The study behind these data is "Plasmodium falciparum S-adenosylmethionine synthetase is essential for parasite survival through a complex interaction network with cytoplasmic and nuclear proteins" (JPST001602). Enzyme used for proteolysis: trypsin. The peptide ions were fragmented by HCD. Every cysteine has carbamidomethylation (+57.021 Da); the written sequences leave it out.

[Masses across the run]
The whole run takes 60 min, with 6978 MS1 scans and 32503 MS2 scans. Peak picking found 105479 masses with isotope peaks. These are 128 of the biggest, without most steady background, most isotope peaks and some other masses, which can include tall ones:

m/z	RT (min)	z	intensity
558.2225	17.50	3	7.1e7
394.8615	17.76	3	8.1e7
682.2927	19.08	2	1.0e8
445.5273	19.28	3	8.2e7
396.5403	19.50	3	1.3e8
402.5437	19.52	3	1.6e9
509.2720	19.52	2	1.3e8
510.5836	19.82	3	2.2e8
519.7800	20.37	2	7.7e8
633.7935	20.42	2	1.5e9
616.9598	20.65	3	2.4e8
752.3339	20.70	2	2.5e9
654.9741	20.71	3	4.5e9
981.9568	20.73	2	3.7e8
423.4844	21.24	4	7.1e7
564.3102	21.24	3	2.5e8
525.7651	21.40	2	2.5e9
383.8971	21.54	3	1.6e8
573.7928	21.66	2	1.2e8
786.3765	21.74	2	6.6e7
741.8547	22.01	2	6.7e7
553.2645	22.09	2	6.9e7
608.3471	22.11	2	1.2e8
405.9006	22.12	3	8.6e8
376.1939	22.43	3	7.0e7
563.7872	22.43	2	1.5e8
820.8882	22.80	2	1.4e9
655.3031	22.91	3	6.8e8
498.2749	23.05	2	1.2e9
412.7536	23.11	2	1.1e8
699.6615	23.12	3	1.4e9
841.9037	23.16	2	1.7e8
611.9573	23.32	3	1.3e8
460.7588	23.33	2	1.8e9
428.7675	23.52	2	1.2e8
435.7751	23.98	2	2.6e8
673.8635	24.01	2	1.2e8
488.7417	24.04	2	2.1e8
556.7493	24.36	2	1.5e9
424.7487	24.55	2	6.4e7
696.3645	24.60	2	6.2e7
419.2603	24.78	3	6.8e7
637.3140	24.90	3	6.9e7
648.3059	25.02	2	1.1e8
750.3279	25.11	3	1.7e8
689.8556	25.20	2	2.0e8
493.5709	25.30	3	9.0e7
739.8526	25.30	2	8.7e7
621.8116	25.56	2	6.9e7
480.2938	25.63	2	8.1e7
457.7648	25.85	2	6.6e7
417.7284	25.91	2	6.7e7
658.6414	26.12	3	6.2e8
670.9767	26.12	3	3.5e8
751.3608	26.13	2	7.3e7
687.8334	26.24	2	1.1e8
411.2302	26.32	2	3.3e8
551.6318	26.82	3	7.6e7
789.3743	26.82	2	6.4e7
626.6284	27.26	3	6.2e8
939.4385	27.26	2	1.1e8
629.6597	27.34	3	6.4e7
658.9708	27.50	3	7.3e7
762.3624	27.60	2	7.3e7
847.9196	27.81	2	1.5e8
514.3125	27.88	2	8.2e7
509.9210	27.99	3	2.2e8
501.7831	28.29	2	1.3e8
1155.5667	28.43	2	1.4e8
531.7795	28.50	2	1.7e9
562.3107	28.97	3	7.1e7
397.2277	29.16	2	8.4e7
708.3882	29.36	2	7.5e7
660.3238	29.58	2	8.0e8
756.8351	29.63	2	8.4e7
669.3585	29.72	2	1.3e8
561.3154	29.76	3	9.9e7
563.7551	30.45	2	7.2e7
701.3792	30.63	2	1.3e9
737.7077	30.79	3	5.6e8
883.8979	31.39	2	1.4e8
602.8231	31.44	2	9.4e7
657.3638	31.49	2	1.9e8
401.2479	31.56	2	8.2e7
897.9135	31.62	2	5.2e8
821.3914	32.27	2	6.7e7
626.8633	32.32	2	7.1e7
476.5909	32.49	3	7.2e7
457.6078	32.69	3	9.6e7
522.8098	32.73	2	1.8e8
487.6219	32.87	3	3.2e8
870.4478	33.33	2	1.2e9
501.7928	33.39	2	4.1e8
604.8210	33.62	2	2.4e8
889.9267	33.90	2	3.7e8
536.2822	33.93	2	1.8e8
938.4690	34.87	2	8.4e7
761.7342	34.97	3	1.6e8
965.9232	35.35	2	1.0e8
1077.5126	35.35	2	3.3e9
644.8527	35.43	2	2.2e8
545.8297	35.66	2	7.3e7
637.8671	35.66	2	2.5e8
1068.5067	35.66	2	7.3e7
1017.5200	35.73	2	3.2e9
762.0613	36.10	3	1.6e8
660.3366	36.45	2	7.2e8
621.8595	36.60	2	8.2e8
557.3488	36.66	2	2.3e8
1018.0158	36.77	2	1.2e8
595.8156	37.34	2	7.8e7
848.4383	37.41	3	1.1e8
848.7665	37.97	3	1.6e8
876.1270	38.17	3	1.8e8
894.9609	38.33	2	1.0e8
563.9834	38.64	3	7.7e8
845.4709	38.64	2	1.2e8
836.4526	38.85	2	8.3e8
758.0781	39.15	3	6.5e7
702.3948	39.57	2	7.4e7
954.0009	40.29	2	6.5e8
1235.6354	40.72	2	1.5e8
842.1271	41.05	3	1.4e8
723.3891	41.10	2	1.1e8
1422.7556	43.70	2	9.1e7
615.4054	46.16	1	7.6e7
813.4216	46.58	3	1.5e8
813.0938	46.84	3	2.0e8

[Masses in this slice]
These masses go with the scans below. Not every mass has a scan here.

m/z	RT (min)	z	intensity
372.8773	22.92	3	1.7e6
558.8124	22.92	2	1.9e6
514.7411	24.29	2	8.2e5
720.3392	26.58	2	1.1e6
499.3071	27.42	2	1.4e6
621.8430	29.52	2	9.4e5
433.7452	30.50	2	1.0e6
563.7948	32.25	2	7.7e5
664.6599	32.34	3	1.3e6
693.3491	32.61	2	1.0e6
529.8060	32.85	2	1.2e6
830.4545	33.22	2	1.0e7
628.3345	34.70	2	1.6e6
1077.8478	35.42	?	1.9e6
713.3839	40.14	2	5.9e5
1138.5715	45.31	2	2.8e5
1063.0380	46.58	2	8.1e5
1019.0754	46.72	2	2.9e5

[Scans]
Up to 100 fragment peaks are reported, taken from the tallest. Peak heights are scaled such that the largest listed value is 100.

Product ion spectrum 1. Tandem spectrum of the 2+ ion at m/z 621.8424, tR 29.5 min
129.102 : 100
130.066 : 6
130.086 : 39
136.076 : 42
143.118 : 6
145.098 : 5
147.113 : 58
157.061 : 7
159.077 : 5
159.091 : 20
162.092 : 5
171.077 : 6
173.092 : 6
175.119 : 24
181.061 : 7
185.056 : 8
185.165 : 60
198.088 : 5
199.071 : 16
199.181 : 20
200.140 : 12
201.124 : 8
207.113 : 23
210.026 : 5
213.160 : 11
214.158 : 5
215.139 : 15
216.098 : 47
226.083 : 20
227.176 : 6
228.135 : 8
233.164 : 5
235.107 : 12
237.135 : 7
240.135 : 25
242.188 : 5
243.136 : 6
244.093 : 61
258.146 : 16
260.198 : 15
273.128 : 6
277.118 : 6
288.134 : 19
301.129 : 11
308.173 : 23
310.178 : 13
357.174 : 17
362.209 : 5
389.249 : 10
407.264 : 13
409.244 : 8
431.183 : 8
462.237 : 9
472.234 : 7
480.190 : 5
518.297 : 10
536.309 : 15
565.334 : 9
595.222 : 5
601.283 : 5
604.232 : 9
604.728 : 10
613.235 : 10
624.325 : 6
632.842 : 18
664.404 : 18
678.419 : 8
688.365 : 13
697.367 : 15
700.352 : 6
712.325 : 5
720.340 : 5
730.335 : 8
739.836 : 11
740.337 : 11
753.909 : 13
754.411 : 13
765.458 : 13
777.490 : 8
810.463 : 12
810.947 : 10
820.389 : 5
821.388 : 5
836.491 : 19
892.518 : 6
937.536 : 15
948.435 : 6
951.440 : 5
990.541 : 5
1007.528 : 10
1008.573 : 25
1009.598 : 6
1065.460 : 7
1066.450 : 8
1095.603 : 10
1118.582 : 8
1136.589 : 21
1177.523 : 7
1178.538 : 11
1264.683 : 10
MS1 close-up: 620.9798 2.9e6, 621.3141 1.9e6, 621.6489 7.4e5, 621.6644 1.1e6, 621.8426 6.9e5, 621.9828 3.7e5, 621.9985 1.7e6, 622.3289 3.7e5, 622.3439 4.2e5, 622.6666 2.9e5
Top candidate: FSATASLGVVYK
Conf.: 0.99
Lower-ranked matches: none close
Peak identities: {"y1-H2O": 129.102, "y1-NH3": 130.086, "imm. Y": 136.076, "y1": 147.113, "a2": 207.113, "b2": 235.107, "internal-SLG-H2O": 240.135, "internal-SLG": 258.146, "b3-H2O": 288.134, "y2": 310.178, "internal-VVY": 362.209, "y3": 409.244, "y5": 565.334, "y6": 678.419, "y7": 765.458, "y8": 836.491, "y9": 937.536, "y10": 1008.573, "y11": 1095.603}

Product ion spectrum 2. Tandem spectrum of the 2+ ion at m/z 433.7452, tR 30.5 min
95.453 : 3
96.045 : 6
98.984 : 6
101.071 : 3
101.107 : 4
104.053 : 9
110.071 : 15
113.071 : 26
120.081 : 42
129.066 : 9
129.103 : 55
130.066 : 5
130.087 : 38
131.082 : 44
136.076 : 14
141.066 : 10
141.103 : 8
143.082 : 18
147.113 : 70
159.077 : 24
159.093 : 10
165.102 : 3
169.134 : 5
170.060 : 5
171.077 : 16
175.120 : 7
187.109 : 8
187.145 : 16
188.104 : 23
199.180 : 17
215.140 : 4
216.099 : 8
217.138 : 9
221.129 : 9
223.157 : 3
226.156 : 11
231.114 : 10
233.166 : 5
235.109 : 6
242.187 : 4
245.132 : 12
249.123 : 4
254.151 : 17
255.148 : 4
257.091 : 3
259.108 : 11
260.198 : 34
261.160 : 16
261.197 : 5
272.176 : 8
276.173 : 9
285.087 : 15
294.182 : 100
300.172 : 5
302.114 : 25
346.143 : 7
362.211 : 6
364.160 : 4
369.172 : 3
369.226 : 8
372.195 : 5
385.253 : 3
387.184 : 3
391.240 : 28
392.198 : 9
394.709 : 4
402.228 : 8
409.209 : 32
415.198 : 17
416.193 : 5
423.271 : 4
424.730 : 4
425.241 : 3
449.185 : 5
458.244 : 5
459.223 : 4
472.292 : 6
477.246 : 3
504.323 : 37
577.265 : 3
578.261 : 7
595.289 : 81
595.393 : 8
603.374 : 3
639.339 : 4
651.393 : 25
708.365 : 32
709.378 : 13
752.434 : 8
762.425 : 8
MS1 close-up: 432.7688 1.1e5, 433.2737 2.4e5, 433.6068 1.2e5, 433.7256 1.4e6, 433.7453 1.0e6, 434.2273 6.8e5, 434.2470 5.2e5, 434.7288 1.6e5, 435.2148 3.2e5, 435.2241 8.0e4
Top candidate: NTFLMIK
Conf.: 0.99
Lower-ranked matches: none close
Peak identities: {"imm. K": 101.107, "imm. M": 104.053, "imm. F": 120.081, "y1-H2O": 129.103, "y1-NH3": 130.087, "y1": 147.113, "a2": 188.104, "b2": 216.099, "y2-H2O": 242.187, "y2": 260.198, "b3-NH3": 346.143, "internal-TFL": 362.211, "y3": 391.240, "internal-FLM": 392.198, "b4-H2O": 458.244, "b4-NH3": 459.223, "y4": 504.323, "y5": 651.393, "y6": 752.434}

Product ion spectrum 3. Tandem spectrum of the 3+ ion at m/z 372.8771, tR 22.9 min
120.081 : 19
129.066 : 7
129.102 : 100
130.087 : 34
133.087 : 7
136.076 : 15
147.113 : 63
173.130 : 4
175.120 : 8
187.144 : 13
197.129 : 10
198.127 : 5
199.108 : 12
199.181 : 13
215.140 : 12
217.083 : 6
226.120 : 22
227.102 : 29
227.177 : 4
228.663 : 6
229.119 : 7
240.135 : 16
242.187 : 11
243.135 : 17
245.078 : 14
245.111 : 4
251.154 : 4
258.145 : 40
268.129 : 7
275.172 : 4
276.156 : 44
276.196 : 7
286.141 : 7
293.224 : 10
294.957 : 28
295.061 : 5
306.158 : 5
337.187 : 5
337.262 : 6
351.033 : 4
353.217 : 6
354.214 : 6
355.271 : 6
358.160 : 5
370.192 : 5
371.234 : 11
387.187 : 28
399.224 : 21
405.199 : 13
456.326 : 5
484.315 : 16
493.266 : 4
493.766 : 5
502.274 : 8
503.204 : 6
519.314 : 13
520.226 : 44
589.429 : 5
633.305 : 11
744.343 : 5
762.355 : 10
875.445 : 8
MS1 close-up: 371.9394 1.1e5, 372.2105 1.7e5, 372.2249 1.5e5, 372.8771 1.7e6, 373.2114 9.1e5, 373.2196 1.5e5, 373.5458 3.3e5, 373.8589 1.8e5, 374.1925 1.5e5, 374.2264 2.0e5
Top candidate: LKLEIDEEK
Conf.: 0.98
Lower-ranked matches: none close
Peak identities: {"y1-H2O": 129.102, "y1-NH3": 130.087, "y1": 147.113, "internal-LE-CO": 215.140, "internal-DE-CO": 217.083, "internal-ID": 229.119, "b2": 242.187, "internal-LE": 243.135, "internal-DE": 245.078, "y2-H2O": 258.145, "y2": 276.156, "b3-H2O": 337.262, "b3": 355.271, "internal-EID": 358.160, "y3-H2O": 387.187, "y3": 405.199, "b4": 484.315, "y8-H2O++": 493.266, "y8-H2O++ M+1": 493.766, "y8++": 502.274, "y4-NH3": 503.204, "y4": 520.226, "y5": 633.305, "y6-H2O": 744.343, "y6": 762.355, "y7": 875.445}

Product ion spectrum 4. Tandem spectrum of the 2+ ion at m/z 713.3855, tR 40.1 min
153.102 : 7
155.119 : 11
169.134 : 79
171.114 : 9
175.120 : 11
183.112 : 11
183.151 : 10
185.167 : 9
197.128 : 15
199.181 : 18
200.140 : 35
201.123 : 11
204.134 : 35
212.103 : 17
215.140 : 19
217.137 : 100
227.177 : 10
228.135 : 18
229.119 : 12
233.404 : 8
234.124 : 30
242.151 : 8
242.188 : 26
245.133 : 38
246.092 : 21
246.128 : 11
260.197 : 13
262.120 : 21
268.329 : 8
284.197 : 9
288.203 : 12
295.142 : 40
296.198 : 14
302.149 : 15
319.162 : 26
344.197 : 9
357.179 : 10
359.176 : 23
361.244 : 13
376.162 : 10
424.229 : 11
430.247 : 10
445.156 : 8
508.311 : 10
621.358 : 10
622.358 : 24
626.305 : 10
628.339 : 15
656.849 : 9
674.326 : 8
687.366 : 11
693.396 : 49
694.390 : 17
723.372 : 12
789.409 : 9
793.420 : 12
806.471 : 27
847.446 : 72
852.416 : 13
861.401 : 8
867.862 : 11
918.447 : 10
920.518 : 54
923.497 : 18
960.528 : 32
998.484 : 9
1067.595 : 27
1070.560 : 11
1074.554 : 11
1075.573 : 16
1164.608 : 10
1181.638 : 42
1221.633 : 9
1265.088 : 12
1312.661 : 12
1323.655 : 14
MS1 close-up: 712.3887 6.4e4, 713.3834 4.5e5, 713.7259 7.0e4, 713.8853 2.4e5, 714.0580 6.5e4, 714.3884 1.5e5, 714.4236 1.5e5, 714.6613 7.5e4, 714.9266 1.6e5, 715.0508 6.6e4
Top candidate: IMNFNLANFTIK
Conf.: 0.99
Lower-ranked matches: none close
Peak identities: {"a2": 217.137, "y2-H2O": 242.188, "b2": 245.133, "y2": 260.197, "b3": 359.176, "y3": 361.244, "internal-NFN": 376.162, "y4": 508.311, "y5": 622.358, "y11++": 656.849, "y6": 693.396, "y7": 806.471, "b8": 918.447, "y8": 920.518, "y9": 1067.595, "y10-NH3": 1164.608, "y10": 1181.638, "y11": 1312.661}

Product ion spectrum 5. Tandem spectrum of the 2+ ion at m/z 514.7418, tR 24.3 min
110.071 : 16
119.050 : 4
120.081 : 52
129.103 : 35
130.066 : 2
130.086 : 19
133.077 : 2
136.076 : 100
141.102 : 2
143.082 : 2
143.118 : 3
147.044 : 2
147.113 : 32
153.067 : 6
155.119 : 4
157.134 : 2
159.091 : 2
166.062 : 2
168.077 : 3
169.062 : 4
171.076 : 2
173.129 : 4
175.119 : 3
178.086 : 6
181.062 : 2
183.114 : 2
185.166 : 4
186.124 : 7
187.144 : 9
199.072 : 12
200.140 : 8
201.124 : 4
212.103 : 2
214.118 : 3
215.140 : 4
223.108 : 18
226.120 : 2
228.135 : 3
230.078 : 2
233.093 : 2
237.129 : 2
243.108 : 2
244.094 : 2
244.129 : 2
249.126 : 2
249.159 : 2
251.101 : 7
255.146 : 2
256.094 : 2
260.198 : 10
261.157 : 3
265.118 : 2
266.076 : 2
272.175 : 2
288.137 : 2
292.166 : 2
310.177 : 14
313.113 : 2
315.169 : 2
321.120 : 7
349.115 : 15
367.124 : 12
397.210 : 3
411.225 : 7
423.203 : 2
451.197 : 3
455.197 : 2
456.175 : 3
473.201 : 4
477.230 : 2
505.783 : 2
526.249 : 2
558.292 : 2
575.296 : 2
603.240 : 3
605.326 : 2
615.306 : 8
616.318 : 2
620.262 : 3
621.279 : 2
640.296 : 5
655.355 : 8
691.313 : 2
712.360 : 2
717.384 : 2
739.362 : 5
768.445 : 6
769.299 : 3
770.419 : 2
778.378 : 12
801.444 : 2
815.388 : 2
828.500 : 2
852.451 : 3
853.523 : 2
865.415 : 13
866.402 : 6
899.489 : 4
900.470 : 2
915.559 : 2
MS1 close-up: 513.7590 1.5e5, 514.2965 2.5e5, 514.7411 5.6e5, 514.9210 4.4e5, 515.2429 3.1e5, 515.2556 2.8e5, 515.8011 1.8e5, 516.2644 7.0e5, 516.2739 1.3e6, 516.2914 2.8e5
Top candidate: YSYGFTYK
Conf.: 0.99
Lower-ranked matches: none close
Peak identities: {"imm. F": 120.081, "y1-H2O": 129.103, "y1-NH3": 130.086, "imm. Y": 136.076, "y1": 147.113, "a2": 223.108, "b2-H2O": 233.093, "internal-FT": 249.126, "b2": 251.101, "internal-TY": 265.118, "y2-H2O": 292.166, "y2": 310.177, "y3": 411.225, "y4": 558.292, "y6": 778.378, "y7": 865.415}

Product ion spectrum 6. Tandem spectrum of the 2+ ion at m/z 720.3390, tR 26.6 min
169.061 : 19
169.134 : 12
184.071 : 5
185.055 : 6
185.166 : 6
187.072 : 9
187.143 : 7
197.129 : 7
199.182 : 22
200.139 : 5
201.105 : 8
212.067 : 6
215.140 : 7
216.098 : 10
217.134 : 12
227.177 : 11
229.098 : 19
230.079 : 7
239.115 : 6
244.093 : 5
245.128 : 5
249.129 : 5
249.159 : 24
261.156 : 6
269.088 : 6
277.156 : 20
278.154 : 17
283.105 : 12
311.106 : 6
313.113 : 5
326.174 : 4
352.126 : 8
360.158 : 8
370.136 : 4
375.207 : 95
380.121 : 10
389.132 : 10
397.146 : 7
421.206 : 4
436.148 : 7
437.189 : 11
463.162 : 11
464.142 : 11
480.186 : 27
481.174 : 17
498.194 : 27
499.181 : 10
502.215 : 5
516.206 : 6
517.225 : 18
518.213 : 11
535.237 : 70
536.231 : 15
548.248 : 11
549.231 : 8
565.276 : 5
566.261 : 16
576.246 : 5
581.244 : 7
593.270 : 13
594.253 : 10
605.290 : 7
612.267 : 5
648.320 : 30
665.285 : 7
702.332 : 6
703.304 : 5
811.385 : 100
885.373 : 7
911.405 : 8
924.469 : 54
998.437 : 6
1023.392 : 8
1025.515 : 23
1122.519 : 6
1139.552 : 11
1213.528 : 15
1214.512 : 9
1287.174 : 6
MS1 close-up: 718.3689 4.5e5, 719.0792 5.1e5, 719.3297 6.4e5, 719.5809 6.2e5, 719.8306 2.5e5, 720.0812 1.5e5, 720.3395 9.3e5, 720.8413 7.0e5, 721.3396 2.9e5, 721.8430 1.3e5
Top candidate: EGNNTIYICPMK
Conf.: 0.99
Lower-ranked matches: none close
Peak identities: {"b2-H2O": 169.061, "b2": 187.072, "internal-TI-CO": 187.143, "internal-TI-H2O": 197.129, "internal-TI": 215.140, "internal-NT": 216.098, "internal-IY-CO": 249.159, "internal-IY": 277.156, "y2": 278.154, "b3-H2O": 283.105, "y3": 375.207, "internal-CPM": 389.132, "b4-H2O": 397.146, "internal-YIC": 437.189, "b5-H2O": 498.194, "b5-NH3": 499.181, "internal-ICPM": 502.215, "b5": 516.206, "y4-H2O": 517.225, "y4-NH3": 518.213, "y4": 535.237, "b6-NH3": 612.267, "y5": 648.320, "y6": 811.385, "y7": 924.469, "y8": 1025.515, "y9": 1139.552}

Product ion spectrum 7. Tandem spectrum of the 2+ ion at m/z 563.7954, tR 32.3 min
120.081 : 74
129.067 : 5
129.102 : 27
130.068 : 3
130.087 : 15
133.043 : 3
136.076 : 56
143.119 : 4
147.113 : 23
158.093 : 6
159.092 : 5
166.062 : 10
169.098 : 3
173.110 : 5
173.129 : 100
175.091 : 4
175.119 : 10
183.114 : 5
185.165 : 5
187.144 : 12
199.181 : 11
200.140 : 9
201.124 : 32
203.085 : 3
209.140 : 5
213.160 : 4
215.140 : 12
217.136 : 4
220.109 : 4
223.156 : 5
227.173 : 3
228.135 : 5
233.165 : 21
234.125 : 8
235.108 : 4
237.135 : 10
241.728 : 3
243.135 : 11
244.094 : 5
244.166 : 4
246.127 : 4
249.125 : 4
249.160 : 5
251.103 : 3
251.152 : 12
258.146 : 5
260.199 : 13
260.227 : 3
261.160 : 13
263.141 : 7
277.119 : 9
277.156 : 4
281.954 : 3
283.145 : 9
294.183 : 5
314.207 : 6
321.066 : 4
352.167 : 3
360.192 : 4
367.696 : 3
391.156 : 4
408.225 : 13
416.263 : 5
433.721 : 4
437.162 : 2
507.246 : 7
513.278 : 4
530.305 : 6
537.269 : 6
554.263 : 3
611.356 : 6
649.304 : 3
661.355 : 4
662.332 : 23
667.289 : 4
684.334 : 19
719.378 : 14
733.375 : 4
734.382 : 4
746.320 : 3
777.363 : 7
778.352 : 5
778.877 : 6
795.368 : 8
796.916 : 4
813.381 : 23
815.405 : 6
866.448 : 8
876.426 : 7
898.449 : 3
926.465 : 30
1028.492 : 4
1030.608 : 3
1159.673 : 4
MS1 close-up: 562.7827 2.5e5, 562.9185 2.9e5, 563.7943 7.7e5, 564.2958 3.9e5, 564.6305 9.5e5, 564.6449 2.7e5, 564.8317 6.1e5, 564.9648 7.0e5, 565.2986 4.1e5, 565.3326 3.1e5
Top candidate: SIIEFENFK
Conf.: 0.99
Lower-ranked matches: none close
Peak identities: {"imm. F": 120.081, "y1-H2O": 129.102, "y1-NH3": 130.087, "y1": 147.113, "a2": 173.129, "b2-H2O": 183.114, "b2": 201.124, "internal-IE-CO": 215.140, "internal-IE": 243.135, "internal-EN": 244.094, "internal-EF-CO": 249.125, "internal-EF": 277.119, "y2-NH3": 277.156, "y2": 294.183, "b3": 314.207, "y3": 408.225, "y4": 537.269, "y5": 684.334, "y6-H2O": 795.368, "y6": 813.381, "y7": 926.465}

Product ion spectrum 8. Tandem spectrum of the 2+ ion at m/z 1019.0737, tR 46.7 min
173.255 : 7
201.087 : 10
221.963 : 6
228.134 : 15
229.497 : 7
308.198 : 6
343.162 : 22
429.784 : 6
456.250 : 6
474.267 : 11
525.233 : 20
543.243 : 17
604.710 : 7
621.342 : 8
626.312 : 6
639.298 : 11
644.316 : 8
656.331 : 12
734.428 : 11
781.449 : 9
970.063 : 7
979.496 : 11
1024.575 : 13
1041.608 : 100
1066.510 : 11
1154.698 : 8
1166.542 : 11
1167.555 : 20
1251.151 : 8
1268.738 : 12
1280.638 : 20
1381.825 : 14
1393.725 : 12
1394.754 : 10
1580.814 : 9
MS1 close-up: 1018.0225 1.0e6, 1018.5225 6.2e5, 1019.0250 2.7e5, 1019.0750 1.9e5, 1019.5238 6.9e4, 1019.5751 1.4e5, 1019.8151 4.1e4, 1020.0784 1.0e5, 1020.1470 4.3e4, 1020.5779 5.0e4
Top candidate: EAINDIINLPPILFNVNK
Conf.: 0.99
Lower-ranked matches: none close
Peak identities: {"b2": 201.087, "internal-IN": 228.134, "internal-LPP": 308.198, "internal-IND": 343.162, "internal-INDI": 456.250, "y4": 474.267, "b5-H2O": 525.233, "b5": 543.243, "y5": 621.342, "b6-NH3": 639.298, "b6": 656.331, "y6": 734.428, "b9-NH3": 979.496, "y9-NH3": 1024.575, "y9": 1041.608, "y10": 1154.698, "y11": 1268.738, "y12": 1381.825}

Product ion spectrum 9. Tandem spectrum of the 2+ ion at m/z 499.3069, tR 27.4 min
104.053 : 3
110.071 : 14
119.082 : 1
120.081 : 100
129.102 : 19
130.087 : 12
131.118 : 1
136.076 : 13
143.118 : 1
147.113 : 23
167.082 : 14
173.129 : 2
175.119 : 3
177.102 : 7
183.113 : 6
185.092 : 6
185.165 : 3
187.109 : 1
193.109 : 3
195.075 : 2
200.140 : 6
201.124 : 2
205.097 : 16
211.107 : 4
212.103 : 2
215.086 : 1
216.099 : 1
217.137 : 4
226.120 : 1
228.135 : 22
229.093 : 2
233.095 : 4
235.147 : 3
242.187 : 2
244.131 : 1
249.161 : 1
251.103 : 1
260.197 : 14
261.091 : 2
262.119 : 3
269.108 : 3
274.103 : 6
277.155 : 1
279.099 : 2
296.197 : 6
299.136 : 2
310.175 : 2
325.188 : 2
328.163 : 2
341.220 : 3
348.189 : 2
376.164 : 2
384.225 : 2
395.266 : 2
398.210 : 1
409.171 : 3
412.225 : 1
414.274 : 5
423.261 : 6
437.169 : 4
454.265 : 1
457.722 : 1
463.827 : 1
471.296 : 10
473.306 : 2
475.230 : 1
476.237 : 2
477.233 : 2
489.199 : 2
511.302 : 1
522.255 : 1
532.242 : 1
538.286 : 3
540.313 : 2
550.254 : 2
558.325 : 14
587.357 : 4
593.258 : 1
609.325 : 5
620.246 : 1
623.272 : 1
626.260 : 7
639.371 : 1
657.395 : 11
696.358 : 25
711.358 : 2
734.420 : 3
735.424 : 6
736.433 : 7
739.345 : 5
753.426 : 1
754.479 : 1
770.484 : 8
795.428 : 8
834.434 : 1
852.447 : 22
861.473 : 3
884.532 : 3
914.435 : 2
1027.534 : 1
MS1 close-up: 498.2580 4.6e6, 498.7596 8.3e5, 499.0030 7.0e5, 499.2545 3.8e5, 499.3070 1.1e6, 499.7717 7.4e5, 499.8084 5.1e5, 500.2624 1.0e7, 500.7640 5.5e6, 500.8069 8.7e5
Top candidate: LNIVSPNLK
Conf.: 0.99
Lower-ranked matches: none close
Peak identities: {"y1-H2O": 129.102, "y1-NH3": 130.087, "y1": 147.113, "a2": 200.140, "b2-NH3": 211.107, "b2": 228.135, "y2-H2O": 242.187, "y2": 260.197, "internal-SPN": 299.136, "internal-PNL": 325.188, "b3": 341.220, "b4-NH3": 423.261, "y4-NH3": 454.265, "y4": 471.296, "y5-H2O": 540.313, "y5": 558.325, "y6": 657.395, "y7": 770.484}

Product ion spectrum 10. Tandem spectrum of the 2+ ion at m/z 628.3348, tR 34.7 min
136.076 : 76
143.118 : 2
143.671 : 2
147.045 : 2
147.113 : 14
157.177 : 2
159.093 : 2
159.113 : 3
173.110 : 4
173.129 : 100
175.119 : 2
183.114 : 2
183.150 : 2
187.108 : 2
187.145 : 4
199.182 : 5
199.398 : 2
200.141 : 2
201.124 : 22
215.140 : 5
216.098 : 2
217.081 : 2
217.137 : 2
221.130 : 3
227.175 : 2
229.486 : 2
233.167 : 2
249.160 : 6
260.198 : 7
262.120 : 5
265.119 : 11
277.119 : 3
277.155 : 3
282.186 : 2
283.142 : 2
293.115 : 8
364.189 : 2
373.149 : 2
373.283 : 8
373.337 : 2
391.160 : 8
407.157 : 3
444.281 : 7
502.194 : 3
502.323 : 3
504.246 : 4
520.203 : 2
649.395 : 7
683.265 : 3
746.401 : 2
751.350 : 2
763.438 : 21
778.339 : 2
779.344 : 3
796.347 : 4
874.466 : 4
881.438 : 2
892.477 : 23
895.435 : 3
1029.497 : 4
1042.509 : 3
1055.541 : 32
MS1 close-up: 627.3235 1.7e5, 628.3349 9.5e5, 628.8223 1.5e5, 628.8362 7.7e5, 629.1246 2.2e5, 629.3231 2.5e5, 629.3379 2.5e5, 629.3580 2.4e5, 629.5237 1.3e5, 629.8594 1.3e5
Top candidate: SLYENFELLK
Conf.: 0.99
Lower-ranked matches: none close
Peak identities: {"imm. Y": 136.076, "y1": 147.113, "a2": 173.129, "b2-H2O": 183.114, "internal-LL-CO": 199.182, "b2": 201.124, "internal-LL": 227.175, "internal-LY-CO": 249.160, "y2": 260.198, "internal-NF": 262.120, "internal-YE-CO": 265.119, "internal-FE": 277.119, "internal-LY": 277.155, "internal-YE": 293.115, "b3": 364.189, "internal-ENF-H2O": 373.149, "y3": 373.283, "internal-ENF": 391.160, "internal-YEN": 407.157, "y4": 502.323, "internal-NFEL": 504.246, "internal-ENFE": 520.203, "y5": 649.395, "y6-NH3": 746.401, "y6": 763.438, "y7-H2O": 874.466, "y7": 892.477, "y8": 1055.541}

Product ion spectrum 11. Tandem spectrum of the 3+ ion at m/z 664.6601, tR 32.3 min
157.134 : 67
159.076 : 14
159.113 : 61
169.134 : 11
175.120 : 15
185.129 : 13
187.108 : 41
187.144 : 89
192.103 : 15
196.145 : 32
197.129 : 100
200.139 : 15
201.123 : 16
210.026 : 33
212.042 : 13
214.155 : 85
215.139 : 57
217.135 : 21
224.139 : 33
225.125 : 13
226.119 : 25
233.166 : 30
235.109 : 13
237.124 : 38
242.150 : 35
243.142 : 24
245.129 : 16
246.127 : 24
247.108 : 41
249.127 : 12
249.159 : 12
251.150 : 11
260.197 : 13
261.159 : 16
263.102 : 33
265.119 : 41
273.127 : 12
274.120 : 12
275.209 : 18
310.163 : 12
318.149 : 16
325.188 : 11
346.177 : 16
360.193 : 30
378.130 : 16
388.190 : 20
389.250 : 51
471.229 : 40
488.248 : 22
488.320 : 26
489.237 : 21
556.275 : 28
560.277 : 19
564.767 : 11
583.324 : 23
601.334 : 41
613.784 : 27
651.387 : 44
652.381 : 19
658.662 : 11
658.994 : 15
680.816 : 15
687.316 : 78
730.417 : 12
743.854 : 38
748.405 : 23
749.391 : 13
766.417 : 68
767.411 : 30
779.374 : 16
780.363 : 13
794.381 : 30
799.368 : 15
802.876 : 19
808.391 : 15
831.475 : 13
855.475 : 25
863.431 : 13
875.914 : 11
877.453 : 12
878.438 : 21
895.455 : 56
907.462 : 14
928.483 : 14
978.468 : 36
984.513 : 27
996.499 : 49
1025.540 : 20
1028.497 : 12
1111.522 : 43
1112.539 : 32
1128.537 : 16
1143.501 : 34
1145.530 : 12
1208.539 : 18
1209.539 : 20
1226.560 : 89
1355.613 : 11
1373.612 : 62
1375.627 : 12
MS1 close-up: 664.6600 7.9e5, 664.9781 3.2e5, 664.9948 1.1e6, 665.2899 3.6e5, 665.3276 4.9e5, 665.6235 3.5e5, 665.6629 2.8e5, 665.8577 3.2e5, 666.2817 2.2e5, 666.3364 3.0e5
Top candidate: QLYTLFDDTEDYVNKK
Conf.: 0.99
Lower-ranked matches: none close
Peak identities: {"internal-TL-CO": 187.144, "internal-TL-H2O": 197.129, "a2": 214.155, "internal-TL": 215.139, "b2-H2O": 224.139, "b2-NH3": 225.125, "internal-LF-CO": 233.166, "internal-FD-CO": 235.109, "internal-YT-CO": 237.124, "b2": 242.150, "internal-YT-H2O": 247.108, "internal-LF": 261.159, "internal-FD": 263.102, "internal-YT": 265.119, "y2": 275.209, "internal-FDD": 378.130, "b3-NH3": 388.190, "y3": 389.250, "b4-H2O": 488.248, "y4": 488.320, "b4-NH3": 489.237, "y9++": 556.275, "b5-H2O": 601.334, "y10++": 613.784, "y5": 651.387, "precursor-H2O+++": 658.662, "precursor-NH3+++": 658.994, "y11++": 687.316, "y12++": 743.854, "b6-H2O": 748.405, "b6-NH3": 749.391, "b6": 766.417, "y13++": 794.381, "b7-H2O": 863.431, "y14++": 875.914, "y7-H2O": 877.453, "y7-NH3": 878.438, "y7": 895.455, "b8-H2O": 978.468, "y8": 996.499, "y9": 1111.522, "b10-H2O": 1208.539, "b10-NH3": 1209.539, "b10": 1226.560, "y11-H2O": 1355.613, "y11": 1373.612}

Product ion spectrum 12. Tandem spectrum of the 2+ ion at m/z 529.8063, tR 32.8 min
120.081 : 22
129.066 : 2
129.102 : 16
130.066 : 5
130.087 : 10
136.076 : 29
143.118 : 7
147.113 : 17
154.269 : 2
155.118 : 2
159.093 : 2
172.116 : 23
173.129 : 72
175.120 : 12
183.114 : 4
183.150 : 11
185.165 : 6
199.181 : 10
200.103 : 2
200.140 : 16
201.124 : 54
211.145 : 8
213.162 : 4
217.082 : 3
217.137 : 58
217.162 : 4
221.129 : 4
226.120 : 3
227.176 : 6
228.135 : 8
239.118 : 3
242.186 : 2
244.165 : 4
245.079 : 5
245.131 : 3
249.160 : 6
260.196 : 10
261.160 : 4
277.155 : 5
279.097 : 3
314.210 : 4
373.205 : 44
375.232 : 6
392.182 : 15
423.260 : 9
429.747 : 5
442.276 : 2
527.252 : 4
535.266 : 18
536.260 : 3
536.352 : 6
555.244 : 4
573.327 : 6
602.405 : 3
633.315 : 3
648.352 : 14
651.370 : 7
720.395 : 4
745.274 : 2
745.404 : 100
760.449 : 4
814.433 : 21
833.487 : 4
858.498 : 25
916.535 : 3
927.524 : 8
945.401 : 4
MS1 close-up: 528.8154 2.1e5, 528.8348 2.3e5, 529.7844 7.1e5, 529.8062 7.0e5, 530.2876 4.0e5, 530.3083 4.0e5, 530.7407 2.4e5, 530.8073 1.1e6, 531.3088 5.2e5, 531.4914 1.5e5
Top candidate: SILPLCSIR
Conf.: 0.99
Lower-ranked matches: none close
Peak identities: {"a2": 173.129, "y1": 175.120, "b2-H2O": 183.114, "internal-LP-CO": 183.150, "internal-IL-CO": 199.181, "b2": 201.124, "internal-LP": 211.145, "internal-IL": 227.176, "b3": 314.210, "y6++": 373.205, "y3": 375.232, "y7++": 429.747, "y4": 535.266, "y5": 648.352, "y6": 745.404}

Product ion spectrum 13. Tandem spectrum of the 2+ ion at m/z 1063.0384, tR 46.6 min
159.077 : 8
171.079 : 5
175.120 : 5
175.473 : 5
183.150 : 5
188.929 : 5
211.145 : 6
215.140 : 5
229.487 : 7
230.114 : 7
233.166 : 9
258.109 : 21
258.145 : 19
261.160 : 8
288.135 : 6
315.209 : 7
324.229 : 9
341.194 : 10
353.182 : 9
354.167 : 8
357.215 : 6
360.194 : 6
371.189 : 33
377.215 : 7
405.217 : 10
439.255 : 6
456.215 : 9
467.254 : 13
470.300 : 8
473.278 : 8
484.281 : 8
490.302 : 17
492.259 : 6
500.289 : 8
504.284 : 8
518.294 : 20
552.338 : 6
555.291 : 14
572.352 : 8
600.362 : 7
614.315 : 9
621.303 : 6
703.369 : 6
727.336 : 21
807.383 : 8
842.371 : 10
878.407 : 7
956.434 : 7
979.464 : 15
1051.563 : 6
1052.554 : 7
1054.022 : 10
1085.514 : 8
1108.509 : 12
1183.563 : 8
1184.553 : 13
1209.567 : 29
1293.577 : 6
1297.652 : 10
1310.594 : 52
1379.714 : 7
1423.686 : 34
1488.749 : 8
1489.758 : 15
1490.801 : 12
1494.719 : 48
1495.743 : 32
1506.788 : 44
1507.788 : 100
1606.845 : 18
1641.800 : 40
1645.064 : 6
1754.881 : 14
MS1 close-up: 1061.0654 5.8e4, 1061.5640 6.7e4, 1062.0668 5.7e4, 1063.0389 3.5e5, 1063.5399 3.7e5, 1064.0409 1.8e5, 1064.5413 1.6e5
Top candidate: QELLFALTTETAWESVMR
Conf.: 0.99
Lower-ranked matches: none close
Peak identities: {"y1": 175.120, "internal-LT": 215.140, "a2": 230.114, "internal-LF-CO": 233.166, "b2": 258.109, "internal-LF": 261.160, "b3-H2O": 353.182, "b3-NH3": 354.167, "b3": 371.189, "b4-NH3": 467.254, "b4": 484.281, "y4": 492.259, "b5-NH3": 614.315, "y5": 621.303, "y6": 807.383, "y7": 878.407, "y8": 979.464, "precursor-H2O++": 1054.022, "y9": 1108.509, "y10": 1209.567, "y11-NH3": 1293.577, "y11": 1310.594, "y12": 1423.686, "y13": 1494.719, "y14": 1641.800, "y15": 1754.881}

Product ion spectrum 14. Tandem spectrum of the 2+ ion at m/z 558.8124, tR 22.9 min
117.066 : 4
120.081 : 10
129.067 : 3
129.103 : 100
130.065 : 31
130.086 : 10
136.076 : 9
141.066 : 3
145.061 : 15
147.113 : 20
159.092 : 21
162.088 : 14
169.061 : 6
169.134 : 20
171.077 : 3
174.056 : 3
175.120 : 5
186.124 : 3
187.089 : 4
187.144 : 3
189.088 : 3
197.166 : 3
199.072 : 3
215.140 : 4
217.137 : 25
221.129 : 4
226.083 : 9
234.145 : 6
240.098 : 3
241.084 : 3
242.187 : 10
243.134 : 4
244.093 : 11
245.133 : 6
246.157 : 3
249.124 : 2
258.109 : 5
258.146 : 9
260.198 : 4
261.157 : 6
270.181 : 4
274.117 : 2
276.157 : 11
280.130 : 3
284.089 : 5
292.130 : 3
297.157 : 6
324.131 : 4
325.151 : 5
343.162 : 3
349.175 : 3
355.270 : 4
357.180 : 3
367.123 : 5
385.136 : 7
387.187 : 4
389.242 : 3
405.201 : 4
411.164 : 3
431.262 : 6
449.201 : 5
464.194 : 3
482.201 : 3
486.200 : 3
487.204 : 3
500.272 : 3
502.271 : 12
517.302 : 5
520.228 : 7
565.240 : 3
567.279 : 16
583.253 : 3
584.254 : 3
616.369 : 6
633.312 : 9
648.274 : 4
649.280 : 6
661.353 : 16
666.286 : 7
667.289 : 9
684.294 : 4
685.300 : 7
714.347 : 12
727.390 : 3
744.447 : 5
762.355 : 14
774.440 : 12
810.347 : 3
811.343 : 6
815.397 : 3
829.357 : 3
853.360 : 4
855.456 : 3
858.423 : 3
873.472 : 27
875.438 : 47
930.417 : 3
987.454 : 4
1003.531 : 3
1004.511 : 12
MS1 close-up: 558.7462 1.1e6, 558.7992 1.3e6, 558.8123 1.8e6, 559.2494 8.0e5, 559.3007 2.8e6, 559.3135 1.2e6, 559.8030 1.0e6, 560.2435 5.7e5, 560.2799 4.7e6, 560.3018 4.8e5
Same neutral mass as scan 3, in a different charge state and at about the same time. The peaks in common include scan 3's y1, y2, y3, y4, y5, y6, y7 and y8++.
Top candidate: LKLEIDEEK
Conf.: 0.98
Lower-ranked matches: none close
Peak identities: {"y1-H2O": 129.103, "y1-NH3": 130.086, "y1": 147.113, "b4-NH3++": 234.145, "b2": 242.187, "y2-H2O": 258.146, "y2": 276.157, "b3": 355.270, "y3-H2O": 387.187, "y3": 405.201, "internal-EIDE": 487.204, "y8++": 502.271, "y4": 520.228, "y5": 633.312, "y6": 762.355, "y7": 875.438, "y8": 1003.531}

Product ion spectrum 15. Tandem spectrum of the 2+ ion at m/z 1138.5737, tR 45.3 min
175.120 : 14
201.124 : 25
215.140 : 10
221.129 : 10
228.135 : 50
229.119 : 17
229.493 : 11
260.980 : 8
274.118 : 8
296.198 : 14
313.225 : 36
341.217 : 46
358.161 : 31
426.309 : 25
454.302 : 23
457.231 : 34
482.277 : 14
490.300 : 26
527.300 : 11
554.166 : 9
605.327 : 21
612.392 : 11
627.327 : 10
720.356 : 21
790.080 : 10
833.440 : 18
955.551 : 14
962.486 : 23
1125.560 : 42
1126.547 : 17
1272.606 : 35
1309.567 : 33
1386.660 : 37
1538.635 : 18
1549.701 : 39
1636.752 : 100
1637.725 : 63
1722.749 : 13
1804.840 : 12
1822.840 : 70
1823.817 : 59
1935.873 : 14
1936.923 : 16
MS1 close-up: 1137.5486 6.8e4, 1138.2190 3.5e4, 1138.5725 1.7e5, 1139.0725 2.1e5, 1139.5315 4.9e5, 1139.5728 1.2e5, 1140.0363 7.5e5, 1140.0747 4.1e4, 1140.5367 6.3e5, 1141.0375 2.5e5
Top candidate: GGLLLWSYNFYEIDDTTIR
Conf.: 0.99
Lower-ranked matches: none close
Peak identities: {"y1": 175.120, "internal-ID-CO": 201.124, "internal-TI": 215.140, "b3": 228.135, "internal-ID": 229.119, "internal-WS": 274.118, "a4": 313.225, "b4": 341.217, "internal-EID": 358.161, "a5": 426.309, "b5": 454.302, "y4": 490.300, "y5": 605.327, "y6": 720.356, "y7": 833.440, "y8": 962.486, "y9": 1125.560, "y10": 1272.606, "y11": 1386.660, "y12": 1549.701, "y13": 1636.752, "y14-H2O": 1804.840, "y14": 1822.840}

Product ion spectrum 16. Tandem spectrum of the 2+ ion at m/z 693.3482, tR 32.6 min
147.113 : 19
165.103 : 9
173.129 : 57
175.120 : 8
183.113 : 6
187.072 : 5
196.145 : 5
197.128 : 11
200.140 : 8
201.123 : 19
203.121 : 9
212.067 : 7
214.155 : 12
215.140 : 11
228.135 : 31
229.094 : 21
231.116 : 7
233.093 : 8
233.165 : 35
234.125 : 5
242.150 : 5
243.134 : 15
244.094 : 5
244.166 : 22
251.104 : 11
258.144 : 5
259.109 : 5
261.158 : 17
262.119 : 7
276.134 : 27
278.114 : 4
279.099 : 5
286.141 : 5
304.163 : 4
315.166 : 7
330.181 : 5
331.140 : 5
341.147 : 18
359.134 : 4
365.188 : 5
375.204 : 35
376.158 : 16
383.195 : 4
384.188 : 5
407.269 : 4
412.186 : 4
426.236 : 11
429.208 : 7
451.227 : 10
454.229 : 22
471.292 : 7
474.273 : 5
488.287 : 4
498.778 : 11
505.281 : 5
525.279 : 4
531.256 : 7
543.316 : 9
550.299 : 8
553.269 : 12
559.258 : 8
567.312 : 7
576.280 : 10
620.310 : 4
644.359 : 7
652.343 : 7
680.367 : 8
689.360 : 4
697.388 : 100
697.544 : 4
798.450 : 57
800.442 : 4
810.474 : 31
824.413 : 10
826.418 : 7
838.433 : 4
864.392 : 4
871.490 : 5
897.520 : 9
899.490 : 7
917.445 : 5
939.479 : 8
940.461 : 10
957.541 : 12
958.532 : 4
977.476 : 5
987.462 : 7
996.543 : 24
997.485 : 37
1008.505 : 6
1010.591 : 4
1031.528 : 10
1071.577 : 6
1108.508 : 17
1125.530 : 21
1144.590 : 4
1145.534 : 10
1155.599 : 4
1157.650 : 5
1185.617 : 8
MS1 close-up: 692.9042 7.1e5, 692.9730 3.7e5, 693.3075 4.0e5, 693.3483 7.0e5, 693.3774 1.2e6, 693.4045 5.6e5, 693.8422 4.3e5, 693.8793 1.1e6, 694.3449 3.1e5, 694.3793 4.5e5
Top candidate: FLQGNEFVFER
Conf.: 0.99
Lower-ranked matches: none close
Peak identities: {"y1": 175.120, "a2": 233.165, "b2": 261.158, "y2": 304.163, "b4-NH3": 429.208, "y3": 451.227, "y4": 550.299, "y6": 826.418, "b8-H2O": 917.445, "y7": 940.461, "y8": 997.485, "y9-NH3": 1108.508, "y9": 1125.530}
Likely co-fragmented peptide: INFLVPGNQGVVK (2+, m/z 692.90): y1 147.113, b2 228.135, b3 375.204, b4 488.287, y8 798.450, y9 897.520

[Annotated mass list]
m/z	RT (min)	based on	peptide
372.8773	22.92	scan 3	LKLEIDEEK
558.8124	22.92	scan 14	LKLEIDEEK
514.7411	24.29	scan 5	YSYGFTYK
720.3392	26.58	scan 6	EGNNTIYICPMK
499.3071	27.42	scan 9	LNIVSPNLK
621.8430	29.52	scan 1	FSATASLGVVYK
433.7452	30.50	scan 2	NTFLMIK
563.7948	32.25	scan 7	SIIEFENFK
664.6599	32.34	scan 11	QLYTLFDDTEDYVNKK
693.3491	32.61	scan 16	FLQGNEFVFER
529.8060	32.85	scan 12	SILPLCSIR
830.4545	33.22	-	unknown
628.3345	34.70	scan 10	SLYENFELLK
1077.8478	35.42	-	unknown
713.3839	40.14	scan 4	IMNFNLANFTIK
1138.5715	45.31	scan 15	GGLLLWSYNFYEIDDTTIR
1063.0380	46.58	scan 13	QELLFALTTETAWESVMR
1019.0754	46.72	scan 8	EAINDIINLPPILFNVNK